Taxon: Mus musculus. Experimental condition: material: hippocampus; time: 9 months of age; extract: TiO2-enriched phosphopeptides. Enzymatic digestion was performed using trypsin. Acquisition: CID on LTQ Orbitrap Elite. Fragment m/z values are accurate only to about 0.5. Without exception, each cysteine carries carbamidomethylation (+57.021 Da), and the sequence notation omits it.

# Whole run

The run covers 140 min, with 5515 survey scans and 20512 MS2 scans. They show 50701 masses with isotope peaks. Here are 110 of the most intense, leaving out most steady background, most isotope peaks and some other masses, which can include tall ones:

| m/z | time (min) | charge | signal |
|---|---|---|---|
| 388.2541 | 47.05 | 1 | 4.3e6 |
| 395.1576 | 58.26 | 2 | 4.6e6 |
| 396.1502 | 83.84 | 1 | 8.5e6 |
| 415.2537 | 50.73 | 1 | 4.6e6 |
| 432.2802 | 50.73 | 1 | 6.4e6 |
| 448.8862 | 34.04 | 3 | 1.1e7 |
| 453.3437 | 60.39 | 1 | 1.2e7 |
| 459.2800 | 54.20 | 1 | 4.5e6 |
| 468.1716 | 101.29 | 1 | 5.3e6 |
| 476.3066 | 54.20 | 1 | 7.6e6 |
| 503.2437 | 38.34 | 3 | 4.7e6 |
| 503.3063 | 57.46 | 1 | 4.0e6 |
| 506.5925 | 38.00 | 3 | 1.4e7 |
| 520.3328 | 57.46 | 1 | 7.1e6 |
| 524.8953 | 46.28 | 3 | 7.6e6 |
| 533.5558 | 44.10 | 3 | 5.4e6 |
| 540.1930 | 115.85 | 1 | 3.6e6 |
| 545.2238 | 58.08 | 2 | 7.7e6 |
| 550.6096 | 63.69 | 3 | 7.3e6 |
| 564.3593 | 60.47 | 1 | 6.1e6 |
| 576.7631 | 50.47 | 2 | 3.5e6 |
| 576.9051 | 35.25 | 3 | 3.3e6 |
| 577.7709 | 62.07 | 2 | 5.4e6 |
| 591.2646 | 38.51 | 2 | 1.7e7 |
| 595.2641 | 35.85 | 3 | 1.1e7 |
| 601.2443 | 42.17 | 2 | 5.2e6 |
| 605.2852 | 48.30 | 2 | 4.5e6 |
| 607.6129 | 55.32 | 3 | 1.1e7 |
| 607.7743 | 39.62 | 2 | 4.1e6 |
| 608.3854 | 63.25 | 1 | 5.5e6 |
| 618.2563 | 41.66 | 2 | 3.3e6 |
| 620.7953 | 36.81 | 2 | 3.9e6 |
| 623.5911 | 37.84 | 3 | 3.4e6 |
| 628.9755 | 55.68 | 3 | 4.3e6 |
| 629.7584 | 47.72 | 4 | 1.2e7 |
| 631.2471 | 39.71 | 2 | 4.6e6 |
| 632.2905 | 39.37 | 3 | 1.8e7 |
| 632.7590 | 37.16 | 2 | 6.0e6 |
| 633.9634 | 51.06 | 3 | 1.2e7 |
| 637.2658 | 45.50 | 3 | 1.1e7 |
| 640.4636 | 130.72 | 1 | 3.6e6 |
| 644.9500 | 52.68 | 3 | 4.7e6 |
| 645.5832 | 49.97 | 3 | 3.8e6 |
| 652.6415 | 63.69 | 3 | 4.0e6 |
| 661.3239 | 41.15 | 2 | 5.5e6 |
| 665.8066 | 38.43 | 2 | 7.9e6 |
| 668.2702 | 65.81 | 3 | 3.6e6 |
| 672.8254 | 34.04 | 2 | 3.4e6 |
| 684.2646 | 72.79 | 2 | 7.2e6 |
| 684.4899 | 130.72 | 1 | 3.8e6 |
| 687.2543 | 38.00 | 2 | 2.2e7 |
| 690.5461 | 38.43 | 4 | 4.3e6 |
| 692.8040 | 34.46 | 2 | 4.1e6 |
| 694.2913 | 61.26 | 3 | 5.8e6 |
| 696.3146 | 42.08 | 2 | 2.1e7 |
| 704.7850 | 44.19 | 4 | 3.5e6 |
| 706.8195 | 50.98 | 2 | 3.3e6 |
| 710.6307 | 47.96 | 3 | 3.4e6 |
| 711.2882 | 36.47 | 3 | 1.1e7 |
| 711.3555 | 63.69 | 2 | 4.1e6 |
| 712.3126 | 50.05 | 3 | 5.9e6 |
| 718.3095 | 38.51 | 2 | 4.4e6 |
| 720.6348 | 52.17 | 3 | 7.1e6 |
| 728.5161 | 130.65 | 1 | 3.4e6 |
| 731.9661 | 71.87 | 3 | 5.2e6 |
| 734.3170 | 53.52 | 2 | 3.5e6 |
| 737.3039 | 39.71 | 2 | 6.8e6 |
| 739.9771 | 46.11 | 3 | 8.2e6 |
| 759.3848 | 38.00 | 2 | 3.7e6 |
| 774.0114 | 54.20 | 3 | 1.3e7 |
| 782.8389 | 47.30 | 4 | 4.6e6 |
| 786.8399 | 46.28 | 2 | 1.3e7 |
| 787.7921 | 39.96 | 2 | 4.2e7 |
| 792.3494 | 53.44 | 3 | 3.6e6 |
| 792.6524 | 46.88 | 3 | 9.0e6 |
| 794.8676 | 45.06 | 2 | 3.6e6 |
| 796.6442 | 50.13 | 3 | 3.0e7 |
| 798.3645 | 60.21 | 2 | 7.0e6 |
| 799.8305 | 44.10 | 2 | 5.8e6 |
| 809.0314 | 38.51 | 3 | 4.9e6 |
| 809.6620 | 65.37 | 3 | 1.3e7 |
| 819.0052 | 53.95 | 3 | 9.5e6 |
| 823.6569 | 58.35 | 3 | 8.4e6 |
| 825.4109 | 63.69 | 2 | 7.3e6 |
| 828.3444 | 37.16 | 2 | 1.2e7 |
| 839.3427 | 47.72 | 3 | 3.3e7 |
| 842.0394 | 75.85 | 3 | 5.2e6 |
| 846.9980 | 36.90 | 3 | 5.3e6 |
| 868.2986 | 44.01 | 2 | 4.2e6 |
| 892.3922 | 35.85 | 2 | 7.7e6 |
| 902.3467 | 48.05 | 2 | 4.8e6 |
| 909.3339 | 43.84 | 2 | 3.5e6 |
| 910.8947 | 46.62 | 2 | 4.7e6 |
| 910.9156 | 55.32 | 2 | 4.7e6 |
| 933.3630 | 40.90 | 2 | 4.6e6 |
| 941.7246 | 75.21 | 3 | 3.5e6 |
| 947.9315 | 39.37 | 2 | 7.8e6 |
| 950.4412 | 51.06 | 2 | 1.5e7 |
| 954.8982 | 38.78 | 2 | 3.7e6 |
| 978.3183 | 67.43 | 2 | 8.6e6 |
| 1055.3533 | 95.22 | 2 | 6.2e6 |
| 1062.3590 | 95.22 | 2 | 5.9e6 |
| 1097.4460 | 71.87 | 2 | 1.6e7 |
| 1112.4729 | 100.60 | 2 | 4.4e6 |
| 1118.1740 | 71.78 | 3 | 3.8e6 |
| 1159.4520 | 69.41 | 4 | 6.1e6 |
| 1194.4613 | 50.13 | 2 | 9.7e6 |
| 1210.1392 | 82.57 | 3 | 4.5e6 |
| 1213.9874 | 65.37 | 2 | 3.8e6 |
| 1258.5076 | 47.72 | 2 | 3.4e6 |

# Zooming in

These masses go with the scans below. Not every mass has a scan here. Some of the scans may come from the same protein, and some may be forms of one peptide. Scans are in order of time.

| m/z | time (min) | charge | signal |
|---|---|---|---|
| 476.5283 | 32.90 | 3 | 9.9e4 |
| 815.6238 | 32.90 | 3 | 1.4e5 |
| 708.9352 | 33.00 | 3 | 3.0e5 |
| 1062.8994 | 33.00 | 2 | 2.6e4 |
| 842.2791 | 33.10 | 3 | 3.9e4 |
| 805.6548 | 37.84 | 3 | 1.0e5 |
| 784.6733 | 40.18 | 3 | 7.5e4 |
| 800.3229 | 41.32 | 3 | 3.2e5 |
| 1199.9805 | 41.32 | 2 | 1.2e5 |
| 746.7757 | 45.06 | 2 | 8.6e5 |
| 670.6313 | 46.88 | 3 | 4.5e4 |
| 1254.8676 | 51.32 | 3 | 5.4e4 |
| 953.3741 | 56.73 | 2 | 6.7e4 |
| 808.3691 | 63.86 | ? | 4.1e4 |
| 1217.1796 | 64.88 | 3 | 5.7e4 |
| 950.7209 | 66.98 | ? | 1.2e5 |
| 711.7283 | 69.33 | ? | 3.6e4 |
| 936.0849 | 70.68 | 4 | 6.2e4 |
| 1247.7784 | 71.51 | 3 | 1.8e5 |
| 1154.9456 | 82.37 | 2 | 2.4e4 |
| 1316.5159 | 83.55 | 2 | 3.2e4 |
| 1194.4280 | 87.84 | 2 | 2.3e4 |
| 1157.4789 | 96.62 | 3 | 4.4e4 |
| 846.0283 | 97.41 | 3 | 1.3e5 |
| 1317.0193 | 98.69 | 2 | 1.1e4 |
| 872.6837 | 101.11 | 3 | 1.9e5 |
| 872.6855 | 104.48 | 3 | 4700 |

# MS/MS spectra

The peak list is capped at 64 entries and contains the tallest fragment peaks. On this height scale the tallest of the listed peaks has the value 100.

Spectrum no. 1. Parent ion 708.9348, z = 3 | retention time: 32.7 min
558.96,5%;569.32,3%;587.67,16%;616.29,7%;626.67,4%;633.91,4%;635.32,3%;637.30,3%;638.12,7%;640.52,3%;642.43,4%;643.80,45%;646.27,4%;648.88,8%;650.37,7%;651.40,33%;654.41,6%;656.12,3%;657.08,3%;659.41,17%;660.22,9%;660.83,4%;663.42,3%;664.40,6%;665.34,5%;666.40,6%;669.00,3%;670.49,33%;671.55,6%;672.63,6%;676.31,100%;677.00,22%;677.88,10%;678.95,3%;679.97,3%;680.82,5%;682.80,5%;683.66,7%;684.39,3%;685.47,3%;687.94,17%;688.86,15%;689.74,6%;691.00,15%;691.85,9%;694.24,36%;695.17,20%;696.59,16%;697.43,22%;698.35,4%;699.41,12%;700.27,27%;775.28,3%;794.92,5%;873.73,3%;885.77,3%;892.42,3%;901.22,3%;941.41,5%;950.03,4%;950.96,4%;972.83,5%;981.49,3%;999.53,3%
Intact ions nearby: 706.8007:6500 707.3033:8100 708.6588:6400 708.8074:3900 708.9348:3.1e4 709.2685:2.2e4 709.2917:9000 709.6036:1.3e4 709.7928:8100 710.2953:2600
Plausible peptides:
* KPES(ph)SKDSS(ph)EDESGPEEK, 20%
* KPESS(ph)KDSS(ph)EDESGPEEK, 20%
* KPESSKDS(ph)S(ph)EDESGPEEK, 15%
* KPES(ph)SKDS(ph)SEDESGPEEK, 15%
* none of these, 30%
From: ADP-ribose glycohydrolase MACROD2 (Macrod2, Q3UYG8), if the peptide is right
Peak labels under the best match:
p-H3PO4^3+: 676.31
y6: 646.27
b10-H3PO4^2+: 569.32

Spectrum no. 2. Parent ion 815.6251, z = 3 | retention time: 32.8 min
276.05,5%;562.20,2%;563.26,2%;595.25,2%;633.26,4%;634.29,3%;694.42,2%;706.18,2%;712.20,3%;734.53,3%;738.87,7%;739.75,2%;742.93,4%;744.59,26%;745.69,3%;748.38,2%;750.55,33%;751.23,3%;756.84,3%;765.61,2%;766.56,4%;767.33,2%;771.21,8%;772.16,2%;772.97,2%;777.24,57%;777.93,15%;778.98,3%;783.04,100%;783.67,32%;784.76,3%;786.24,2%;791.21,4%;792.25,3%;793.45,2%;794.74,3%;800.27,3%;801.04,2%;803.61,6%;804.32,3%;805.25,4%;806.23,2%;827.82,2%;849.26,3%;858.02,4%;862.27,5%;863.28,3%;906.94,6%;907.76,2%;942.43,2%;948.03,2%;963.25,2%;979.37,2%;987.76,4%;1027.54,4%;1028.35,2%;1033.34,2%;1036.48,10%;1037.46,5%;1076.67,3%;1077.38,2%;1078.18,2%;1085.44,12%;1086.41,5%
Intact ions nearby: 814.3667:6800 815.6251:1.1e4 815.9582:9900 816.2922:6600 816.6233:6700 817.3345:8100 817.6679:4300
Plausible peptides:
* DCKEEENKS(ph)SS(ph)EGGDAGNDTR, 35%
* DCKEEENKS(ph)S(ph)SEGGDAGNDTR, 30%
* DCKEEENKSS(ph)S(ph)EGGDAGNDTR, 30%
From: Hepatoma-derived growth factor-related protein 3 (Hdgfl3, Q9JMG7)
Peak labels under the best match:
p-H3PO4^3+: 783.04
y20^3+: 777.24
y20-H3PO4^3+: 744.59
y19^2+ or b19^2+: 1085.44
b19-H3PO4^2+ or y19-H3PO4^2+: 1036.48
y9: 862.27
y6: 633.26
b6: 791.21
y8: 805.25
y9 isotope: 863.28
b14^2+: 849.26
b14-H3PO4^2+: 800.27
y5: 562.20
b16^2+: 942.43
b8: 1033.34
y15^2+: 827.82
y8 isotope: 806.23

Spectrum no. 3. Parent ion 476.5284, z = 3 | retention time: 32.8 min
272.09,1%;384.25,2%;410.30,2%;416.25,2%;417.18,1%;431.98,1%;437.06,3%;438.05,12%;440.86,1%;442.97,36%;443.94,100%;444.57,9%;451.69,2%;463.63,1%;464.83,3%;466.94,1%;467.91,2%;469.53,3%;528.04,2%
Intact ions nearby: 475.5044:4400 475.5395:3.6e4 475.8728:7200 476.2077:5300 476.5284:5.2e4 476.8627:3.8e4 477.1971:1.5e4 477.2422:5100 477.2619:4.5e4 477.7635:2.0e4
Plausible peptides:
* RHSSPSS(ph)PTS(ph)PK, 25%
* RHSS(ph)PSSPTS(ph)PK, 20%
* RHSS(ph)PSS(ph)PTSPK, 10%
* RHSSPS(ph)SPTS(ph)PK, 10%
* none of these, 35%
From: Cyclin-dependent kinase 14 (Cdk14, O35495), if the peptide is right
Peak labels under the best match:
p-H3PO4^3+: 443.94

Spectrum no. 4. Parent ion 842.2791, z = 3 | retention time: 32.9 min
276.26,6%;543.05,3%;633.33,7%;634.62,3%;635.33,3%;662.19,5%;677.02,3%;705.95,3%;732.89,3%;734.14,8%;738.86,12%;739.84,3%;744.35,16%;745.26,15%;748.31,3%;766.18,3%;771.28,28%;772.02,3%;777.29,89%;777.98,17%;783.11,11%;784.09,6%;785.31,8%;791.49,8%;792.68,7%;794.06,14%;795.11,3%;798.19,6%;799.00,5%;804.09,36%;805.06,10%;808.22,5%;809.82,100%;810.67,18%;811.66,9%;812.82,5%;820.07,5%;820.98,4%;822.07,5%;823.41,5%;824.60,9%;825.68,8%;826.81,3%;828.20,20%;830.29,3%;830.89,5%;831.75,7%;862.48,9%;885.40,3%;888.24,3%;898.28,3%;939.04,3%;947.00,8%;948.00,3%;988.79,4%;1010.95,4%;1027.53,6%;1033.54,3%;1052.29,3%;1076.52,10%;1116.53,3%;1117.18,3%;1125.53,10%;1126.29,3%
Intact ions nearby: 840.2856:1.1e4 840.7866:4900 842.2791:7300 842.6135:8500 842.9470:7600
Plausible peptides:
* DCKEEENKS(ph)S(ph)S(ph)EGGDAGNDTR, 98%
From: Hepatoma-derived growth factor-related protein 3 (Hdgfl3, Q9JMG7)
Peak labels:
p-H3PO4^3+: 809.82
y20^3+: 804.09
b19^2+ or y19^2+: 1125.53
b19-H3PO4^2+ or y19-H3PO4^2+: 1076.52
y9: 862.48
b6: 791.49
b15^2+: 947.00
y6: 633.33
b5: 662.19
b17^2+: 1010.95
b8: 1033.54
b10-H3PO4^2+: 635.33
y7: 748.31

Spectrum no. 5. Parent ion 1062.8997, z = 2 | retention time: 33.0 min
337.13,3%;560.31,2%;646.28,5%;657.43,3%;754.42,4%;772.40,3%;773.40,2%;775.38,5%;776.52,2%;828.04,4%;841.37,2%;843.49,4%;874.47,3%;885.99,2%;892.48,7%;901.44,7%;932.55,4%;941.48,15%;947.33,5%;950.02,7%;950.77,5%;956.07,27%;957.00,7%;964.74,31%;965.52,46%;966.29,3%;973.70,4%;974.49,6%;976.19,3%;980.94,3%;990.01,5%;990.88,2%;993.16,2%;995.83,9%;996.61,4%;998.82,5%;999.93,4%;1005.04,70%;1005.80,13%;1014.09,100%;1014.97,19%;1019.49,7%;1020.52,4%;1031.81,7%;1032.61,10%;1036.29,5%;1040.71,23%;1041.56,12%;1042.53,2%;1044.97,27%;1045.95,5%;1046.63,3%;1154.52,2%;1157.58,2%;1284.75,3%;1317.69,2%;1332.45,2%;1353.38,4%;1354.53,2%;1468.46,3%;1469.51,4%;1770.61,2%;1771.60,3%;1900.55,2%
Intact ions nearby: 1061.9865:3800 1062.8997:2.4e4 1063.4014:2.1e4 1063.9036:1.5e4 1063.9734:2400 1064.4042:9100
Plausible peptides: unidentified

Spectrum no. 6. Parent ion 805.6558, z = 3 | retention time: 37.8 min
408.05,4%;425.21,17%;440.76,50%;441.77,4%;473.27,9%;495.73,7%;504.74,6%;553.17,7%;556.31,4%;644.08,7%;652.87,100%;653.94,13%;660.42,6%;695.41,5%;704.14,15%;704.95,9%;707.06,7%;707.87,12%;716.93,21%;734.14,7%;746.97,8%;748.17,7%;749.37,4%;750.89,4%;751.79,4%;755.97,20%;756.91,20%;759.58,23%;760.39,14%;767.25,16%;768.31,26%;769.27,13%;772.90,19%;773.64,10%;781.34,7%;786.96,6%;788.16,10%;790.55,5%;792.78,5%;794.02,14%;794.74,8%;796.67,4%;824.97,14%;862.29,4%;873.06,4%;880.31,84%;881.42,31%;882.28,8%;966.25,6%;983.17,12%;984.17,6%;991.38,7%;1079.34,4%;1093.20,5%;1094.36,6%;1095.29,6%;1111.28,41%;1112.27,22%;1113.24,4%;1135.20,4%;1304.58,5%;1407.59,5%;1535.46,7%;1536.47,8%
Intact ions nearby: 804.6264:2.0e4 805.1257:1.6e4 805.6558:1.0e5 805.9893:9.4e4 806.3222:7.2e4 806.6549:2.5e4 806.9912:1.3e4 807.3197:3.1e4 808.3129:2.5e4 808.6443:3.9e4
Plausible peptides:
* SEM(ox)CENSEQPQAQPET(ph)PTQK, 80%
* SEM(ox)CENSEQPQAQPETPT(ph)QK, 15%
From: Reticulon-3 (Rtn3, Q9ES97)
Peak labels under the best match:
y11^2+: 652.87
y7: 880.31
y7^2+: 440.76
b9: 1111.28
b13^2+: 768.31
b9 isotope: 1112.27
y12^2+: 716.93
b6: 767.25
b12^2+: 704.14
y14^2+: 824.97
b8: 983.17
y12-H2O^2+: 707.87
y4: 473.27
b13 isotope: 1536.47
b13: 1535.46
y8-NH3: 991.38
y13^2+: 781.34
b8 isotope: 984.17
y8^2+: 504.74
b8-NH3: 966.25
b9-H2O: 1093.20
b12: 1407.59
y11: 1304.58
y9: 1079.34
y5-H3PO4: 556.31
y7-H2O: 862.29

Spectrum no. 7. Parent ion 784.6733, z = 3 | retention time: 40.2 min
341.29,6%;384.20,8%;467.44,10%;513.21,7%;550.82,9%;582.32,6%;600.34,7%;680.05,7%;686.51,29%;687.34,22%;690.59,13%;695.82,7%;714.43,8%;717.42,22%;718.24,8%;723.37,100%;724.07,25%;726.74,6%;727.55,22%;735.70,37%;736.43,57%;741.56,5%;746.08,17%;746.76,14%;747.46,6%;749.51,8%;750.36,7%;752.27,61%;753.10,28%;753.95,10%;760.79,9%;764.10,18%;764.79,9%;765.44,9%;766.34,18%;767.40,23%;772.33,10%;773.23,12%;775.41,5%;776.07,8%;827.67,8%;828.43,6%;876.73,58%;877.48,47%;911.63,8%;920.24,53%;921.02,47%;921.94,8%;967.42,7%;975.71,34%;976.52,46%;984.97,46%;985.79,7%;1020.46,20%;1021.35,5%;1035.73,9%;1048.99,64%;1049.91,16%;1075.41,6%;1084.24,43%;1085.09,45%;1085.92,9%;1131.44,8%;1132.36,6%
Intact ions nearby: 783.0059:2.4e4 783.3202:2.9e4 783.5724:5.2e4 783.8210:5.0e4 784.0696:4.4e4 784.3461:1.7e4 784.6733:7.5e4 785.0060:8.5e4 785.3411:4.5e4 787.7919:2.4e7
Plausible peptides:
* LAAGAESPQPASGN(deam)SPSEDDRS(ph)K, 45%
* LAAGAESPQ(deam)PASGNSPSEDDRS(ph)K, 5%
* none of these, 50%
From: Protein kinase C epsilon type (Prkce, P16054), if the peptide is right
Peak labels under the best match:
y21^3+: 723.37
y20^2+: 1048.99
p-H3PO4^3+: 752.27
y16^2+: 876.73
y17^2+: 920.24
y18^2+: 984.97
y21^2+: 1084.24
y14^2+: 764.10
y21-H3PO4^2+: 1035.73
y9^2+: 550.82
b5: 384.20
b6: 513.21
b7: 600.34
b7-H2O: 582.32
y21-H2O^2+: 1075.41

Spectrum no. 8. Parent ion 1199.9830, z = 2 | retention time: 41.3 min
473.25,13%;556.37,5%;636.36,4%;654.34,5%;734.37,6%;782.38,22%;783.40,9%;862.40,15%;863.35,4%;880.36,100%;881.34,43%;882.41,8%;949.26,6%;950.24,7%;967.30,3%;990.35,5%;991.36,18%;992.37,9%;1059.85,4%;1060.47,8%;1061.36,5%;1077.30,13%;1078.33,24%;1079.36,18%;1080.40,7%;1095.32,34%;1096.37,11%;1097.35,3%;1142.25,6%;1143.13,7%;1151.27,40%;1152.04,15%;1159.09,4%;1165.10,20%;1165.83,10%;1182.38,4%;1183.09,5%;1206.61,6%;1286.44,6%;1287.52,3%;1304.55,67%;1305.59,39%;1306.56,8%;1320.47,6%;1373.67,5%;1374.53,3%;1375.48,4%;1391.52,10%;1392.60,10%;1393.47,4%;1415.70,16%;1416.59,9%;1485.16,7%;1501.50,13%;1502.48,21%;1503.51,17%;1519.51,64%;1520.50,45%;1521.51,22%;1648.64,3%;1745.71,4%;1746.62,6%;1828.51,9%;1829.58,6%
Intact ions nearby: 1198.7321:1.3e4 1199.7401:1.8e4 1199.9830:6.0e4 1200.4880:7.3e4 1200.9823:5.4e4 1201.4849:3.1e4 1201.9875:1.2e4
Plausible peptides:
* SEMCENSEQPQAQPET(ph)PTQK, 85%
* none of these, 15%
From: Reticulon-3 (Rtn3, Q9ES97)
Peak labels:
y7: 880.36
y11: 1304.55
b13: 1519.51
b13 isotope: 1520.50
y7 isotope: 881.34
p-H3PO4^2+: 1151.27
y11 isotope: 1305.59
b9: 1095.32
b9-NH3: 1078.33
y7-H3PO4: 782.38
b13-NH3: 1502.48
y8-NH3: 991.36
b13-NH3 isotope: 1503.51
y7-H2O: 862.40
b9-H2O: 1077.30
y4: 473.25
b13-H2O: 1501.50
b9 isotope: 1096.37
b12 isotope: 1392.60
b12: 1391.52
y8-NH3 isotope: 992.37
b8-NH3: 950.24
y11-H2O: 1286.44
y11-H3PO4: 1206.61
b8-H2O: 949.26
b11: 1320.47
y5-H3PO4: 556.37
y8-H2O: 990.35
y5: 654.34
y5-H2O: 636.36
b8: 967.30
y14: 1648.64

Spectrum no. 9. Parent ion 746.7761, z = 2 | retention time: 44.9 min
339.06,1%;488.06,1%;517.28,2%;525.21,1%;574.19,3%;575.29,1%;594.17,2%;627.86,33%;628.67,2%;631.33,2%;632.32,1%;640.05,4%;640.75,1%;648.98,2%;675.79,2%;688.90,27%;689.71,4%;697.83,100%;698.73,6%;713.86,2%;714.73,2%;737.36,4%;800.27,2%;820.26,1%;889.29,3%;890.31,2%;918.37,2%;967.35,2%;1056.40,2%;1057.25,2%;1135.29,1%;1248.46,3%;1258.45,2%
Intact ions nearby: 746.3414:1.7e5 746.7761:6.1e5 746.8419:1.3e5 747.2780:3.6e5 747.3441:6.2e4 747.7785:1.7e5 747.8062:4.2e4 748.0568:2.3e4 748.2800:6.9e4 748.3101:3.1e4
Plausible peptides:
* S(ph)APTS(ph)PCDQELK, 98%
From: Protein kinase C epsilon type (Prkce, P16054)
Peak labels:
p-H3PO4^2+: 697.83
y10^2+: 627.86
y7: 889.29
b11-H3PO4: 1248.46
y7 isotope: 890.31
y4: 517.28
b4-H3PO4: 339.06
b10-H3PO4: 1135.29

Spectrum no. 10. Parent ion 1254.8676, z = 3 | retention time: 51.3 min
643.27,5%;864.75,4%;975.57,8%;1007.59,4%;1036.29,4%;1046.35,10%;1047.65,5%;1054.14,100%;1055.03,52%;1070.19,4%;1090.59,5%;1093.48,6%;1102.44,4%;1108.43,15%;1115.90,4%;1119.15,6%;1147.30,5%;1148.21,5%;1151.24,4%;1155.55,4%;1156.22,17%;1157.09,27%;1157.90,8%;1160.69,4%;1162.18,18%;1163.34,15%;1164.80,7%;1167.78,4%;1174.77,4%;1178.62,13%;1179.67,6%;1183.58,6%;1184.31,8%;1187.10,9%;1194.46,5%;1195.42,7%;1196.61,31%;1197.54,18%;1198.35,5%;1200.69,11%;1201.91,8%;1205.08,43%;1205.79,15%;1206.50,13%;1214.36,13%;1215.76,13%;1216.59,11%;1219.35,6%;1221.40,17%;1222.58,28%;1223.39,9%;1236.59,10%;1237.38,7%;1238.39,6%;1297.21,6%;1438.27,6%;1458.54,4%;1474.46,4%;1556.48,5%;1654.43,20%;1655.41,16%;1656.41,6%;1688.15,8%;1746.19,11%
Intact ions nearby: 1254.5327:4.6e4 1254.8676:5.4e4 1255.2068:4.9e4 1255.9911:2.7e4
Plausible peptides:
* EGAEPGGS(ph)EGDEATASEPPDAQGAQQPAASSASASAAAPR picked at isotope +2, 50%
* none of these, 50%
From: Coiled-coil domain-containing protein 177 (Ccdc177, Q3UHB8), if the peptide is right
Peak labels:
y23^2+: 1054.14
b17: 1654.43
y25^2+: 1162.18
p-H3PO4^3+: 1221.40
b17 isotope: 1655.41
y14: 1214.36
y12: 1046.35
b12: 1195.42
b15: 1438.27
y7: 643.27
b17-H3PO4: 1556.48

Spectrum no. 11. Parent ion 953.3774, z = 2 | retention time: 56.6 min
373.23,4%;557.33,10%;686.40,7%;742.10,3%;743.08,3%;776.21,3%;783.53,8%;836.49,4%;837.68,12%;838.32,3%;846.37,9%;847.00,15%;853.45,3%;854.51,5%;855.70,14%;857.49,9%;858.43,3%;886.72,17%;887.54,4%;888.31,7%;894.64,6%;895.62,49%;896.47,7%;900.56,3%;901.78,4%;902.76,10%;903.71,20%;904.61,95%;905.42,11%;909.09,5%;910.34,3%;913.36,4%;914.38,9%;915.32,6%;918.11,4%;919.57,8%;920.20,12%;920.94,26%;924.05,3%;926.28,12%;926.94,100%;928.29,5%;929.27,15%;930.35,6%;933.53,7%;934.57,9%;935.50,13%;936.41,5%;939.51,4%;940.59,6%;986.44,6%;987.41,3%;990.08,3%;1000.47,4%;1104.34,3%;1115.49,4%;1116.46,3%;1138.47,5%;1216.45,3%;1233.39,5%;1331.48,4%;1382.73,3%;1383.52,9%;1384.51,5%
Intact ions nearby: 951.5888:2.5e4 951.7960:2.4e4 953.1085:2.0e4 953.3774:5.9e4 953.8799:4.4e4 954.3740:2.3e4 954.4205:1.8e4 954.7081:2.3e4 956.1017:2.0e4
Plausible peptides:
* ELS(ph)LS(ph)TEEGNEPSPEK, 90%
* ELS(ph)LST(ph)EEGNEPSPEK, 10%
From: Transcription factor HIVEP2 (Hivep2, Q3UHF7)
Peak labels under the best match:
p-H3PO4^2+: 904.61
b7: 920.20
y5: 557.33
y8: 857.49
y12: 1383.52
y6: 686.40
y9: 986.44
y12 isotope: 1384.51
y10: 1115.49
y3: 373.23
b11-H2O: 1331.48
y8 isotope: 858.43
y9 isotope: 987.41
y10 isotope: 1116.46
y11: 1216.45

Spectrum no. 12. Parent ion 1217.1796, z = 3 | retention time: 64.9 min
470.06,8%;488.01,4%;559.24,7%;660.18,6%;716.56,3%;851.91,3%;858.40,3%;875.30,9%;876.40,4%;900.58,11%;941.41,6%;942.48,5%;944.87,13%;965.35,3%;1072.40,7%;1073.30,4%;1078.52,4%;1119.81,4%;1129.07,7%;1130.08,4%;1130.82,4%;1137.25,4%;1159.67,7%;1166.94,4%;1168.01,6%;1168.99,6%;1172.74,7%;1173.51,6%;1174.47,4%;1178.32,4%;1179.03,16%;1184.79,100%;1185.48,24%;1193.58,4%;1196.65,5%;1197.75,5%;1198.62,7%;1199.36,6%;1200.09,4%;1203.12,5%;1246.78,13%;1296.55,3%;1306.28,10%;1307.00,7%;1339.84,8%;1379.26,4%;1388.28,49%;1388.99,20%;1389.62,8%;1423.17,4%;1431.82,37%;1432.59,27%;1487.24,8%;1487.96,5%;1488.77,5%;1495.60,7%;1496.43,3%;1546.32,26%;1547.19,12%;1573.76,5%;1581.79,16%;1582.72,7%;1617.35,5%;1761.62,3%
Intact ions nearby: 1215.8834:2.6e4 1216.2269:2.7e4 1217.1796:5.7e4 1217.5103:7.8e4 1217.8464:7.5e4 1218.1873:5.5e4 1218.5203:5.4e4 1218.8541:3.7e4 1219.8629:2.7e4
Plausible peptides:
* AESSAATQS(ph)PSVSSSSSGAEPSALGGGGGS(ph)PGACPALGAK, 25%
* AESS(ph)AATQSPSVSSSSSGAEPSALGGGGGS(ph)PGACPALGAK, 5%
* AES(ph)SAATQSPSVSSSSSGAEPSALGGGGGS(ph)PGACPALGAK, 5%
* AESSAAT(ph)QSPSVSSSSSGAEPSALGGGGGS(ph)PGACPALGAK, 5%
* none of these, 60%
From: Reticulon-3 (Rtn3, Q9ES97), if the peptide is right
Peak labels under the best match:
p-H3PO4^3+: 1184.79
b32^2+: 1431.82
b13-H3PO4: 1185.48
y28-H3PO4^2+: 1179.03
b20^2+ or b21-H3PO4^2+: 944.87
b30-H3PO4^2+: 1306.28
b23^2+: 1072.40
b24^2+: 1129.07
y10: 941.41
b12: 1196.65
b12 isotope: 1197.75
b32-H2O^2+: 1423.17
b26-H3PO4^2+: 1137.25
y7: 716.56

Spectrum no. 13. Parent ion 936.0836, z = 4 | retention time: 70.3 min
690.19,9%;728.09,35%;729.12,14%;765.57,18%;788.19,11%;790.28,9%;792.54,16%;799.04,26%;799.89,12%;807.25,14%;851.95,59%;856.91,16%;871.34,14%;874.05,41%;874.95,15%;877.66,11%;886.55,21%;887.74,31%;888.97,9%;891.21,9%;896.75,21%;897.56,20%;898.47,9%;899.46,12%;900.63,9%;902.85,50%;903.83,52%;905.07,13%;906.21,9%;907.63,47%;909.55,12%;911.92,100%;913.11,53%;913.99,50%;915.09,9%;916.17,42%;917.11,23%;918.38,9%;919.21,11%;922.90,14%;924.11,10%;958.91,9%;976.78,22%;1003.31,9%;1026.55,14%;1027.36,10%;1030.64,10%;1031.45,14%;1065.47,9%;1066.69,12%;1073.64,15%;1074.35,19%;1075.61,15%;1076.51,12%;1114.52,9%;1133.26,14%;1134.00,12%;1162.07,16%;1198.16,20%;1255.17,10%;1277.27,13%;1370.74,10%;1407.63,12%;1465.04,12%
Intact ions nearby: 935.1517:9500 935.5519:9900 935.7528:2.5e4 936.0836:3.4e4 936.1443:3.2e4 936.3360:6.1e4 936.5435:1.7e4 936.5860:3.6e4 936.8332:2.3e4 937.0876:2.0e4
Plausible peptides:
* FSEMMDHM(ox)GGDEDVDLPEVDGADDDSQDS(ph)DDEK, 30%
* FSEM(ox)MDHMGGDEDVDLPEVDGADDDSQDS(ph)DDEK, 30%
* FSEMM(ox)DHMGGDEDVDLPEVDGADDDSQDS(ph)DDEK, 30%
* none of these, 10%
From: Prostaglandin E synthase 3 (Ptges3, Q9R0Q7)
Peak labels under the best match:
p-H3PO4^4+: 911.92
y7: 916.17
y7 isotope: 917.11
b21^2+: 1162.07
b15^2+: 856.91
b18^2+: 1026.55
y6: 788.19
b23^2+: 1255.17
y17^2+: 958.91
y8: 1003.31

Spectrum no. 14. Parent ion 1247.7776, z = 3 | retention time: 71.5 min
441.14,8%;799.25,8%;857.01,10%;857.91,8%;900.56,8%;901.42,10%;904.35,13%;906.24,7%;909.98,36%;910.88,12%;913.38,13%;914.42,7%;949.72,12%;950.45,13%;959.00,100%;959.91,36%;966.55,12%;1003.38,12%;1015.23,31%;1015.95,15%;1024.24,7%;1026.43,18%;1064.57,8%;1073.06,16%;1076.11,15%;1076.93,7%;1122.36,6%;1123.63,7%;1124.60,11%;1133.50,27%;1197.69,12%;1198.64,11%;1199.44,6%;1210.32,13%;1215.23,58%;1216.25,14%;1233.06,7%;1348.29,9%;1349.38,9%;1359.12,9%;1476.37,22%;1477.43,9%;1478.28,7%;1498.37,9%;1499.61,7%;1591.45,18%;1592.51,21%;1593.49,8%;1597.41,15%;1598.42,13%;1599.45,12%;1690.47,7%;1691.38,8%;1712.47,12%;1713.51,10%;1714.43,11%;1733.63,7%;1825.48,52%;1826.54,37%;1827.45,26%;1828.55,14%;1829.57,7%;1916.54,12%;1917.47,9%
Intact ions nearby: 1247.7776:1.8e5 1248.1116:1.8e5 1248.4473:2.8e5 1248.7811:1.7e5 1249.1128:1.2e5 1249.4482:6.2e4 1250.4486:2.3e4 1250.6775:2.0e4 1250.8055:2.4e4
Plausible peptides:
* FSEM(ox)MDHMGGDEDVDLPEVDGADDDSQDS(ph)DDEK, 30%
* FSEMM(ox)DHMGGDEDVDLPEVDGADDDSQDS(ph)DDEK, 25%
* FSEMMDHM(ox)GGDEDVDLPEVDGADDDSQDS(ph)DDEK, 20%
* FSEM(ox)MDHMGGDEDVDLPEVDGADDDS(ph)QDSDDEK, 10%
From: Prostaglandin E synthase 3 (Ptges3, Q9R0Q7)
Peak labels under the best match:
y17^2+: 959.00
p-H3PO4^3+: 1215.23
b16: 1825.48
b16 isotope: 1826.54
y17-H3PO4^2+ or y16^2+: 909.98
y18^2+: 1015.23
b20^2+: 1133.50
y13: 1476.37
y15-H3PO4: 1592.51
b18^2+: 1026.43
y14: 1591.45
y19^2+: 1073.06
b19^2+: 1076.11
b14: 1597.41
b14 isotope: 1598.42
b16-H2O^2+: 904.35
b16^2+: 913.38
y17: 1916.54
y18-H3PO4^2+: 966.55
b15: 1712.47
y8: 1003.38
b22^2+: 1197.69
y17-H2O^2+: 949.72
b20-H2O^2+: 1124.60
b15^2+: 857.01
b15 isotope: 1713.51
y16-H2O^2+: 901.42
b13: 1498.37
y11: 1348.29
y17 isotope: 1917.47
y11 isotope: 1349.38
y25^2+: 1359.12
y15-H3PO4 isotope: 1593.49
b14^2+: 799.25
y15 isotope: 1691.38
y19-H3PO4^2+: 1024.24
y15: 1690.47
b31^2+: 1733.63
y10: 1233.06
y20^2+: 1122.36

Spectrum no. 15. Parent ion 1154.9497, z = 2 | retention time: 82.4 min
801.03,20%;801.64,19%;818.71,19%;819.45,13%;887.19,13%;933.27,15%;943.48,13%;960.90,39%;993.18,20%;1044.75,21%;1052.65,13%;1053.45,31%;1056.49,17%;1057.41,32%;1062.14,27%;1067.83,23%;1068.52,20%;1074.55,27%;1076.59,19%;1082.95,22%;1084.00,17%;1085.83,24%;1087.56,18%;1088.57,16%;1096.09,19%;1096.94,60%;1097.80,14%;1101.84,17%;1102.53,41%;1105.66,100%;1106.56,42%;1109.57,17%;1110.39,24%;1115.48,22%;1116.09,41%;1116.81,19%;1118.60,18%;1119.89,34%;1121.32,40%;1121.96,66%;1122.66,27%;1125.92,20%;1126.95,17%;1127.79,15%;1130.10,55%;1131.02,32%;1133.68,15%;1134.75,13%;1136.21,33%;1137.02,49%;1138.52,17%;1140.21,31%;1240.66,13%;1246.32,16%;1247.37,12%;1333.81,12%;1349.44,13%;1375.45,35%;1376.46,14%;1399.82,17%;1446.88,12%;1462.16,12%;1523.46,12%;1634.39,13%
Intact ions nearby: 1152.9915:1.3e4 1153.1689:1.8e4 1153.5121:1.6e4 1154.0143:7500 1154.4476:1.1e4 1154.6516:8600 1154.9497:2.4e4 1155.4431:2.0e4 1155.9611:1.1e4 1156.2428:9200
Plausible peptides: no reliable match

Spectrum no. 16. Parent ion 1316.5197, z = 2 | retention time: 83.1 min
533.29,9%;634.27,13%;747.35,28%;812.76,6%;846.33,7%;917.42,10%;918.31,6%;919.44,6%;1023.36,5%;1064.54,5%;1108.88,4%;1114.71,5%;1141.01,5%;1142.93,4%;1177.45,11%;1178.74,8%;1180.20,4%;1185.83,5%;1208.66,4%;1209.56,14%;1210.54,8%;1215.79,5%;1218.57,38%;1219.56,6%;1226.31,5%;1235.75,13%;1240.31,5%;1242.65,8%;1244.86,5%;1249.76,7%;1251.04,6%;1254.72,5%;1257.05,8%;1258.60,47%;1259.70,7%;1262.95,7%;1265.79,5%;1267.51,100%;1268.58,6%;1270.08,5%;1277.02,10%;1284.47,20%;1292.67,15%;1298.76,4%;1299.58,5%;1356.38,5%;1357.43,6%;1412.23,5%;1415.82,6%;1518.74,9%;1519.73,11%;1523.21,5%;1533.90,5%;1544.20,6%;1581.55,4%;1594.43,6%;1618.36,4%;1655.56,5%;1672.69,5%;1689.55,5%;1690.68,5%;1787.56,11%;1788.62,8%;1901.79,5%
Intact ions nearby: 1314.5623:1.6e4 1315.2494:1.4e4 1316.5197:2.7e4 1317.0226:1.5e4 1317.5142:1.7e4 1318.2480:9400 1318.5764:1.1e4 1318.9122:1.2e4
Plausible peptides:
* YVEDTDGS(ph)S(ph)PEDLM(ox)AVLTGAEEK, 55%
* YVEDT(ph)DGSS(ph)PEDLM(ox)AVLTGAEEK, 20%
* YVEDT(ph)DGS(ph)SPEDLM(ox)AVLTGAEEK, 5%
* none of these, 20%
From: Reticulon-3 (Rtn3, Q9ES97)
Peak labels under the best match:
p-H3PO4^2+: 1267.51
y7: 747.35
y12: 1292.67
y6: 634.27
b16-H3PO4: 1787.56
y11: 1177.45
y9: 917.42
y14: 1518.74
y5: 533.29
b16-H3PO4 isotope: 1788.62
y8: 846.33
y9 isotope: 918.31
b12-H3PO4: 1357.43
y10: 1064.54

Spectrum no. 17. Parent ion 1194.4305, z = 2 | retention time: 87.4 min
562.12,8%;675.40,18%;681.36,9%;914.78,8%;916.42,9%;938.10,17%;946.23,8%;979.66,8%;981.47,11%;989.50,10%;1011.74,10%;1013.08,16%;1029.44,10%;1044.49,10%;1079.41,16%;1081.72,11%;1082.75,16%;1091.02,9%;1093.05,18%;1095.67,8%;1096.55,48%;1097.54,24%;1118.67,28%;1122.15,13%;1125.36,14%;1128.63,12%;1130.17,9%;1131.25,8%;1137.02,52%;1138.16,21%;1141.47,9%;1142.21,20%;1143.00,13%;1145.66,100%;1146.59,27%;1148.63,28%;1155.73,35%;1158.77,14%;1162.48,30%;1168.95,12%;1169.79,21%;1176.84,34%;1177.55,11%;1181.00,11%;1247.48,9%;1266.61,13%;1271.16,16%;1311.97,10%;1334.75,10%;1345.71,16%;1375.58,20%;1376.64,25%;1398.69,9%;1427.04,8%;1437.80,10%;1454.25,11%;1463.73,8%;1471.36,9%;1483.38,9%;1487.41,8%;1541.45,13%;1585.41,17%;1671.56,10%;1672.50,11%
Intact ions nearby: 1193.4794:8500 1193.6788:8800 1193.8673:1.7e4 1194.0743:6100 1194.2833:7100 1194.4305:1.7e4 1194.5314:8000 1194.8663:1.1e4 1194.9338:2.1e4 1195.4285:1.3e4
Plausible peptides:
* FVEWLQNAEEES(ph)ES(ph)EGEES, 60%
* FVEWLQNAEEES(ph)ESEGEES(ph), 25%
* FVEWLQNAEEESES(ph)EGEES(ph), 5%
From: eIF5-mimic protein 1 (Bzw2, Q91VK1)
Peak labels under the best match:
p-H3PO4^2+: 1145.66
b11: 1375.58
y9: 1142.21
b5: 675.40
y13: 1585.41
y8: 1013.08
y10: 1271.16
b13 isotope: 1672.50
b13: 1671.56
y12: 1471.36
y13-H3PO4: 1487.41
b4: 562.12

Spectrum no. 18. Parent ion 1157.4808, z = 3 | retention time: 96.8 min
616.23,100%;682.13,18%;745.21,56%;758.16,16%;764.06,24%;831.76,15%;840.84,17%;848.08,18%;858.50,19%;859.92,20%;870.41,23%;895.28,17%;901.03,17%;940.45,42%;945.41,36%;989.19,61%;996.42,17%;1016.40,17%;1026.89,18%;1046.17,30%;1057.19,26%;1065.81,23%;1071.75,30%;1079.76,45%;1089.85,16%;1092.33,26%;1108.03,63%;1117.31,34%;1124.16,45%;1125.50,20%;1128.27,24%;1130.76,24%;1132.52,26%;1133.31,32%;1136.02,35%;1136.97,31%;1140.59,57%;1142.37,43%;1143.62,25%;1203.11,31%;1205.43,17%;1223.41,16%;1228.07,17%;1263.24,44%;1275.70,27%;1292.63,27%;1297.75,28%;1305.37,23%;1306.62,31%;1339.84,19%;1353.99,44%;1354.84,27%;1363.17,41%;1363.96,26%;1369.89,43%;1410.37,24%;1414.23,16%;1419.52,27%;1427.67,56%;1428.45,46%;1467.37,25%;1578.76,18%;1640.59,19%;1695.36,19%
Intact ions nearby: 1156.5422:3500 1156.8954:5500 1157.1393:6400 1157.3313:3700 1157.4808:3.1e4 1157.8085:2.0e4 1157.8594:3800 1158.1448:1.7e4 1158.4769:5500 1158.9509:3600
Plausible peptides:
* DTVNNVDTS(ph)SSDFTMLQEMEEASLEPENEK picked at isotope +1, 25%
* DTVNNVDTSS(ph)SDFTMLQEMEEASLEPENEK picked at isotope +1, 20%
* DTVNNVDTSSS(ph)DFTMLQEMEEASLEPENEK picked at isotope +1, 20%
* DTVNNVDT(ph)SSSDFTMLQEMEEASLEPENEK picked at isotope +1, 10%
* none of these, 25%
From: Scaffold attachment factor B1 (Safb, D3YXK2), if the peptide is right
Peak labels under the best match:
y5: 616.23
b25^2+: 1427.67
y6: 745.21
b24-H2O^2+: 1353.99
b22^2+: 1263.24
b24^2+: 1363.17
y8: 945.41
y7: 858.50
b15^2+: 848.08
y9: 1016.40
b16-H2O^2+: 895.28
b7: 758.16
y24^2+: 1414.23

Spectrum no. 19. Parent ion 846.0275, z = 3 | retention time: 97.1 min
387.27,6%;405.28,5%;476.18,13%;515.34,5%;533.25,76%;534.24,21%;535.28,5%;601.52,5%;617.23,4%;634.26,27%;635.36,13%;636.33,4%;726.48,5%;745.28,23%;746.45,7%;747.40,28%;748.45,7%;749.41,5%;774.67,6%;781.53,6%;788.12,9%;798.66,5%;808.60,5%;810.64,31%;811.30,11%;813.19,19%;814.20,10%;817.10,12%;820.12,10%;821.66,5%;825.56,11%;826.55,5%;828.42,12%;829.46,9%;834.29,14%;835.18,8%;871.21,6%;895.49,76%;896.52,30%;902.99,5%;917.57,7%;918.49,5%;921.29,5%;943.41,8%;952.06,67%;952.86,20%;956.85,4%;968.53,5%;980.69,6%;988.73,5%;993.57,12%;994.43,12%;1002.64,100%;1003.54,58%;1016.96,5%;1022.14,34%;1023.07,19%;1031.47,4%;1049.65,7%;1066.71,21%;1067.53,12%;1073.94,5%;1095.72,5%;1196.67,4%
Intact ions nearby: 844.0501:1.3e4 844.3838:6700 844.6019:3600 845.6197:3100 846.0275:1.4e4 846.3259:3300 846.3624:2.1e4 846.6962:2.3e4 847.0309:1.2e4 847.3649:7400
Plausible peptides:
* YVEDTDGSS(ph)PEDLMAVLTGAEEK, 70%
* YVEDTDGS(ph)SPEDLMAVLTGAEEK, 10%
* YVEDT(ph)DGSSPEDLMAVLTGAEEK, 5%
From: Reticulon-3 (Rtn3, Q9ES97)
Peak labels under the best match:
b18^2+: 1002.64
y5: 533.25
b16^2+: 895.49
b17^2+: 952.06
b19-H2O^2+: 1022.14
b14^2+: 810.64
y7: 747.40
y6: 634.26
b20^2+: 1066.71
y5 isotope: 534.24
y6 isotope: 635.36
y4: 476.18
y8-H2O: 828.42
b18-H2O^2+: 993.57
y9: 917.57
y7 isotope: 748.45
y9 isotope: 918.49
y3: 405.28
b17-H3PO4^2+: 902.99
y6-NH3: 617.23

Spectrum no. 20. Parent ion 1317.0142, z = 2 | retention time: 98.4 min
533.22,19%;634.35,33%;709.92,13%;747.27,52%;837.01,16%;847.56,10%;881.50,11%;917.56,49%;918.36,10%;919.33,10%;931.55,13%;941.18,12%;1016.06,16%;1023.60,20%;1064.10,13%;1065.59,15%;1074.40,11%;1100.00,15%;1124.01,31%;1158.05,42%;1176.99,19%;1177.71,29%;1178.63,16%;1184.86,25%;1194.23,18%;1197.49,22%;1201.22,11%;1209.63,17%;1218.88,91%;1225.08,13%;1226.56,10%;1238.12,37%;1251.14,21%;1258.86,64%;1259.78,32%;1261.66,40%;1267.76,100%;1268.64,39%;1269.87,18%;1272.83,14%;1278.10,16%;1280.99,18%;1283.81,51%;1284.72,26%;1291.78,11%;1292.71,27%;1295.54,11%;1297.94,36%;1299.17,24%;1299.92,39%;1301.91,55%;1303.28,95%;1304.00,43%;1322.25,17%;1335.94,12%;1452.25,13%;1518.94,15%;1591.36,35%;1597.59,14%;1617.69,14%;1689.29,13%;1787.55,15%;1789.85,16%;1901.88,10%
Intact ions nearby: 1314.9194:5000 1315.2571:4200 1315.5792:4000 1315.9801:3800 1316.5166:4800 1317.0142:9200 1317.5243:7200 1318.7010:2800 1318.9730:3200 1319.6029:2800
Plausible peptides:
* YVEDTDGS(ph)S(ph)PEDLM(ox)AVLTGAEEK picked at isotope +1, 55%
* YVEDT(ph)DGSS(ph)PEDLM(ox)AVLTGAEEK picked at isotope +1, 20%
* YVEDT(ph)DGS(ph)SPEDLM(ox)AVLTGAEEK picked at isotope +1, 5%
* none of these, 20%
From: Reticulon-3 (Rtn3, Q9ES97)
Peak labels under the best match:
p-H3PO4^2+: 1267.76
y7: 747.27
y9: 917.56
y6: 634.35
y11: 1177.71
y12: 1292.71
y5: 533.22
y11 isotope: 1178.63
b14-H3PO4: 1617.69
y9 isotope: 918.36

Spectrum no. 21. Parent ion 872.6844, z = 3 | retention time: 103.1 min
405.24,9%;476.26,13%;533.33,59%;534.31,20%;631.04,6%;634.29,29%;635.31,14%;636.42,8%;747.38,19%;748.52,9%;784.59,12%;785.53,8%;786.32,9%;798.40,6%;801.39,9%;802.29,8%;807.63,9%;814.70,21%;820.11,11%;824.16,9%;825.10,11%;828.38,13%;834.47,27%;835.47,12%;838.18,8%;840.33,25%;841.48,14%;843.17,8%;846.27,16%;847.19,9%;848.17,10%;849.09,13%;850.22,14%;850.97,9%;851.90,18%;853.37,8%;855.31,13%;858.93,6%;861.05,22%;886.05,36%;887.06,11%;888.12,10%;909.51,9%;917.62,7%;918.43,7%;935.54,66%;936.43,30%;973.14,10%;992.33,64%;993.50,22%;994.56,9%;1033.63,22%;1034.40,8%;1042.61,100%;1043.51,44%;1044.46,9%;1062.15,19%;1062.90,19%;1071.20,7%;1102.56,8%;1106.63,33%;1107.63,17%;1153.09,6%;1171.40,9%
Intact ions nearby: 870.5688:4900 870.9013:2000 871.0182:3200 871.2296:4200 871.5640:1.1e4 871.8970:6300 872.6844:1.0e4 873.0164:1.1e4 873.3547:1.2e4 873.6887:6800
Plausible peptides:
* YVEDT(ph)DGSS(ph)PEDLMAVLTGAEEK, 40%
* YVEDTDGS(ph)S(ph)PEDLMAVLTGAEEK, 40%
* Y(ph)VEDTDGSS(ph)PEDLMAVLTGAEEK, 5%
From: Reticulon-3 (Rtn3, Q9ES97)
Peak labels under the best match:
b18^2+: 1042.61
b16^2+: 935.54
b17^2+: 992.33
y5: 533.33
b15^2+: 886.05
b20^2+: 1106.63
y6: 634.29
p-H3PO4^3+: 840.33
b18-H2O^2+: 1033.63
y5 isotope: 534.31
y7: 747.38
y8: 846.27
y6 isotope: 635.31
b14^2+: 850.22
y8-H2O: 828.38
y4: 476.26
b14-H3PO4^2+: 801.39
y8 isotope: 847.19
y3: 405.24
y7 isotope: 748.52
b19^2+: 1071.20
y9: 917.62

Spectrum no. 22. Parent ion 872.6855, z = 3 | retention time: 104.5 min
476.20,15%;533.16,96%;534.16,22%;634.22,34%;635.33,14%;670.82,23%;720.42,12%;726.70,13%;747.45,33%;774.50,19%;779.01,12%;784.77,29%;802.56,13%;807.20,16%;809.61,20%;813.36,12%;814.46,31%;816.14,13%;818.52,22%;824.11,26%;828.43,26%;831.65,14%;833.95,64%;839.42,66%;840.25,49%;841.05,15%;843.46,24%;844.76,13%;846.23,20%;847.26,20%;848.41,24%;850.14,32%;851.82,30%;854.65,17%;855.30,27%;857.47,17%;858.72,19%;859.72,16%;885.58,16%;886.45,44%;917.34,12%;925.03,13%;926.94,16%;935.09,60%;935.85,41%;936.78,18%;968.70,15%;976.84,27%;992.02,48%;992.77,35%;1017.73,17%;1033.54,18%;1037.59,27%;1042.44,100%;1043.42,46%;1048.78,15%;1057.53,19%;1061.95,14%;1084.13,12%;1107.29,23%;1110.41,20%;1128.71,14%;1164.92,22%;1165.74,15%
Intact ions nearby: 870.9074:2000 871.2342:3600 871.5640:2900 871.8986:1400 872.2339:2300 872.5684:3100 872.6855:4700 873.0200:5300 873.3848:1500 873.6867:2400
Plausible peptides:
* YVEDTDGS(ph)S(ph)PEDLMAVLTGAEEK, 55%
* YVEDT(ph)DGSS(ph)PEDLMAVLTGAEEK, 25%
* YVEDT(ph)DGS(ph)SPEDLMAVLTGAEEK, 5%
From: Reticulon-3 (Rtn3, Q9ES97)
Peak labels under the best match:
b18^2+: 1042.44
y5: 533.16
b16^2+: 935.09
b17^2+: 992.02
y6: 634.22
y7: 747.45
b14^2+: 850.14
b13^2+: 784.77
y8-H2O: 828.43
b11^2+: 670.82
y5 isotope: 534.16
y8: 846.23
b20-H3PO4^2+: 1057.53
y4: 476.20
y6 isotope: 635.33
y9: 917.34

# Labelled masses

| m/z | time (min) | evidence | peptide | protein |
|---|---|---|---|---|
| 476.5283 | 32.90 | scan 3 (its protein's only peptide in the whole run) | RHSSPSS(ph)PTS(ph)PK (only a guess) | Cdk14, if the peptide is right (rests on one peptide) |
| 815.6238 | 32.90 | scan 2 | DCKEEENKS(ph)SS(ph)EGGDAGNDTR (site uncertain) | Hdgfl3 |
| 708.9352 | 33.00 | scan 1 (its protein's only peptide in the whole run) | KPES(ph)SKDSS(ph)EDESGPEEK (only a guess) | Macrod2, if the peptide is right (rests on one peptide) |
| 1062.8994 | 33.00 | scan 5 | unassigned | - |
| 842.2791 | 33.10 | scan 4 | DCKEEENKS(ph)S(ph)S(ph)EGGDAGNDTR | Hdgfl3 |
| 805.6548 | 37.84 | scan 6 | SEM(ox)CENSEQPQAQPET(ph)PTQK (site uncertain) | Rtn3 |
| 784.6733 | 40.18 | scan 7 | LAAGAESPQPASGN(deam)SPSEDDRS(ph)K (only a guess) | Prkce, if the peptide is right |
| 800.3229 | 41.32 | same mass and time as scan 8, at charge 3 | SEMCENSEQPQAQPET(ph)PTQK | Rtn3 |
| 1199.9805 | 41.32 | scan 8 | SEMCENSEQPQAQPET(ph)PTQK | Rtn3 |
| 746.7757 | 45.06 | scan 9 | S(ph)APTS(ph)PCDQELK | Prkce |
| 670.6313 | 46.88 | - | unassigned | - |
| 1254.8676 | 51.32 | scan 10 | EGAEPGGS(ph)EGDEATASEPPDAQGAQQPAASSASASAAAPR picked at isotope +2 (uncertain) | Ccdc177, if the peptide is right |
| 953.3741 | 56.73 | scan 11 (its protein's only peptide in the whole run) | ELS(ph)LS(ph)TEEGNEPSPEK (site uncertain) | Hivep2 (rests on one peptide) |
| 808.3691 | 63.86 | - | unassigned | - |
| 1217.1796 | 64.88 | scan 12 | AESSAATQS(ph)PSVSSSSSGAEPSALGGGGGS(ph)PGACPALGAK (only a guess) | Rtn3, if the peptide is right |
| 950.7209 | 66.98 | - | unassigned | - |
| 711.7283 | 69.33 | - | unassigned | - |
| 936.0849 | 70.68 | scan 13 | FSEMMDHM(ox)GGDEDVDLPEVDGADDDSQDS(ph)DDEK (site uncertain) | Ptges3 |
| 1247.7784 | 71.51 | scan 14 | FSEM(ox)MDHMGGDEDVDLPEVDGADDDSQDS(ph)DDEK (site uncertain) | Ptges3 |
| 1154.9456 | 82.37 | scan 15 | unassigned | - |
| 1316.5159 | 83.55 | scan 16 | YVEDTDGS(ph)S(ph)PEDLM(ox)AVLTGAEEK (site uncertain) | Rtn3 |
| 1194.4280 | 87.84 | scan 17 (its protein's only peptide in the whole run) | FVEWLQNAEEES(ph)ES(ph)EGEES (site uncertain) | Bzw2 (rests on one peptide) |
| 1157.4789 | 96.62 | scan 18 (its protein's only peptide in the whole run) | DTVNNVDTS(ph)SSDFTMLQEMEEASLEPENEK picked at isotope +1 (only a guess) | Safb, if the peptide is right (rests on one peptide) |
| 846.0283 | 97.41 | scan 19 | YVEDTDGSS(ph)PEDLMAVLTGAEEK (site uncertain) | Rtn3 |
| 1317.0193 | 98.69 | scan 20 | YVEDTDGS(ph)S(ph)PEDLM(ox)AVLTGAEEK picked at isotope +1 (site uncertain) | Rtn3 |
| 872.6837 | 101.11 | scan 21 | YVEDT(ph)DGSS(ph)PEDLMAVLTGAEEK (site uncertain) | Rtn3 |
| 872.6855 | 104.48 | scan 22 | YVEDTDGS(ph)S(ph)PEDLMAVLTGAEEK (site uncertain) | Rtn3 |

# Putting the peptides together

- Scans 6, 8, 16, 19, 20, 21 and 22: 2 peptides of Reticulon-3 (Rtn3, Q9ES97). These scans cover residues 509-528 and 589-611 of its 964 residues. Scan 12 may belong here too.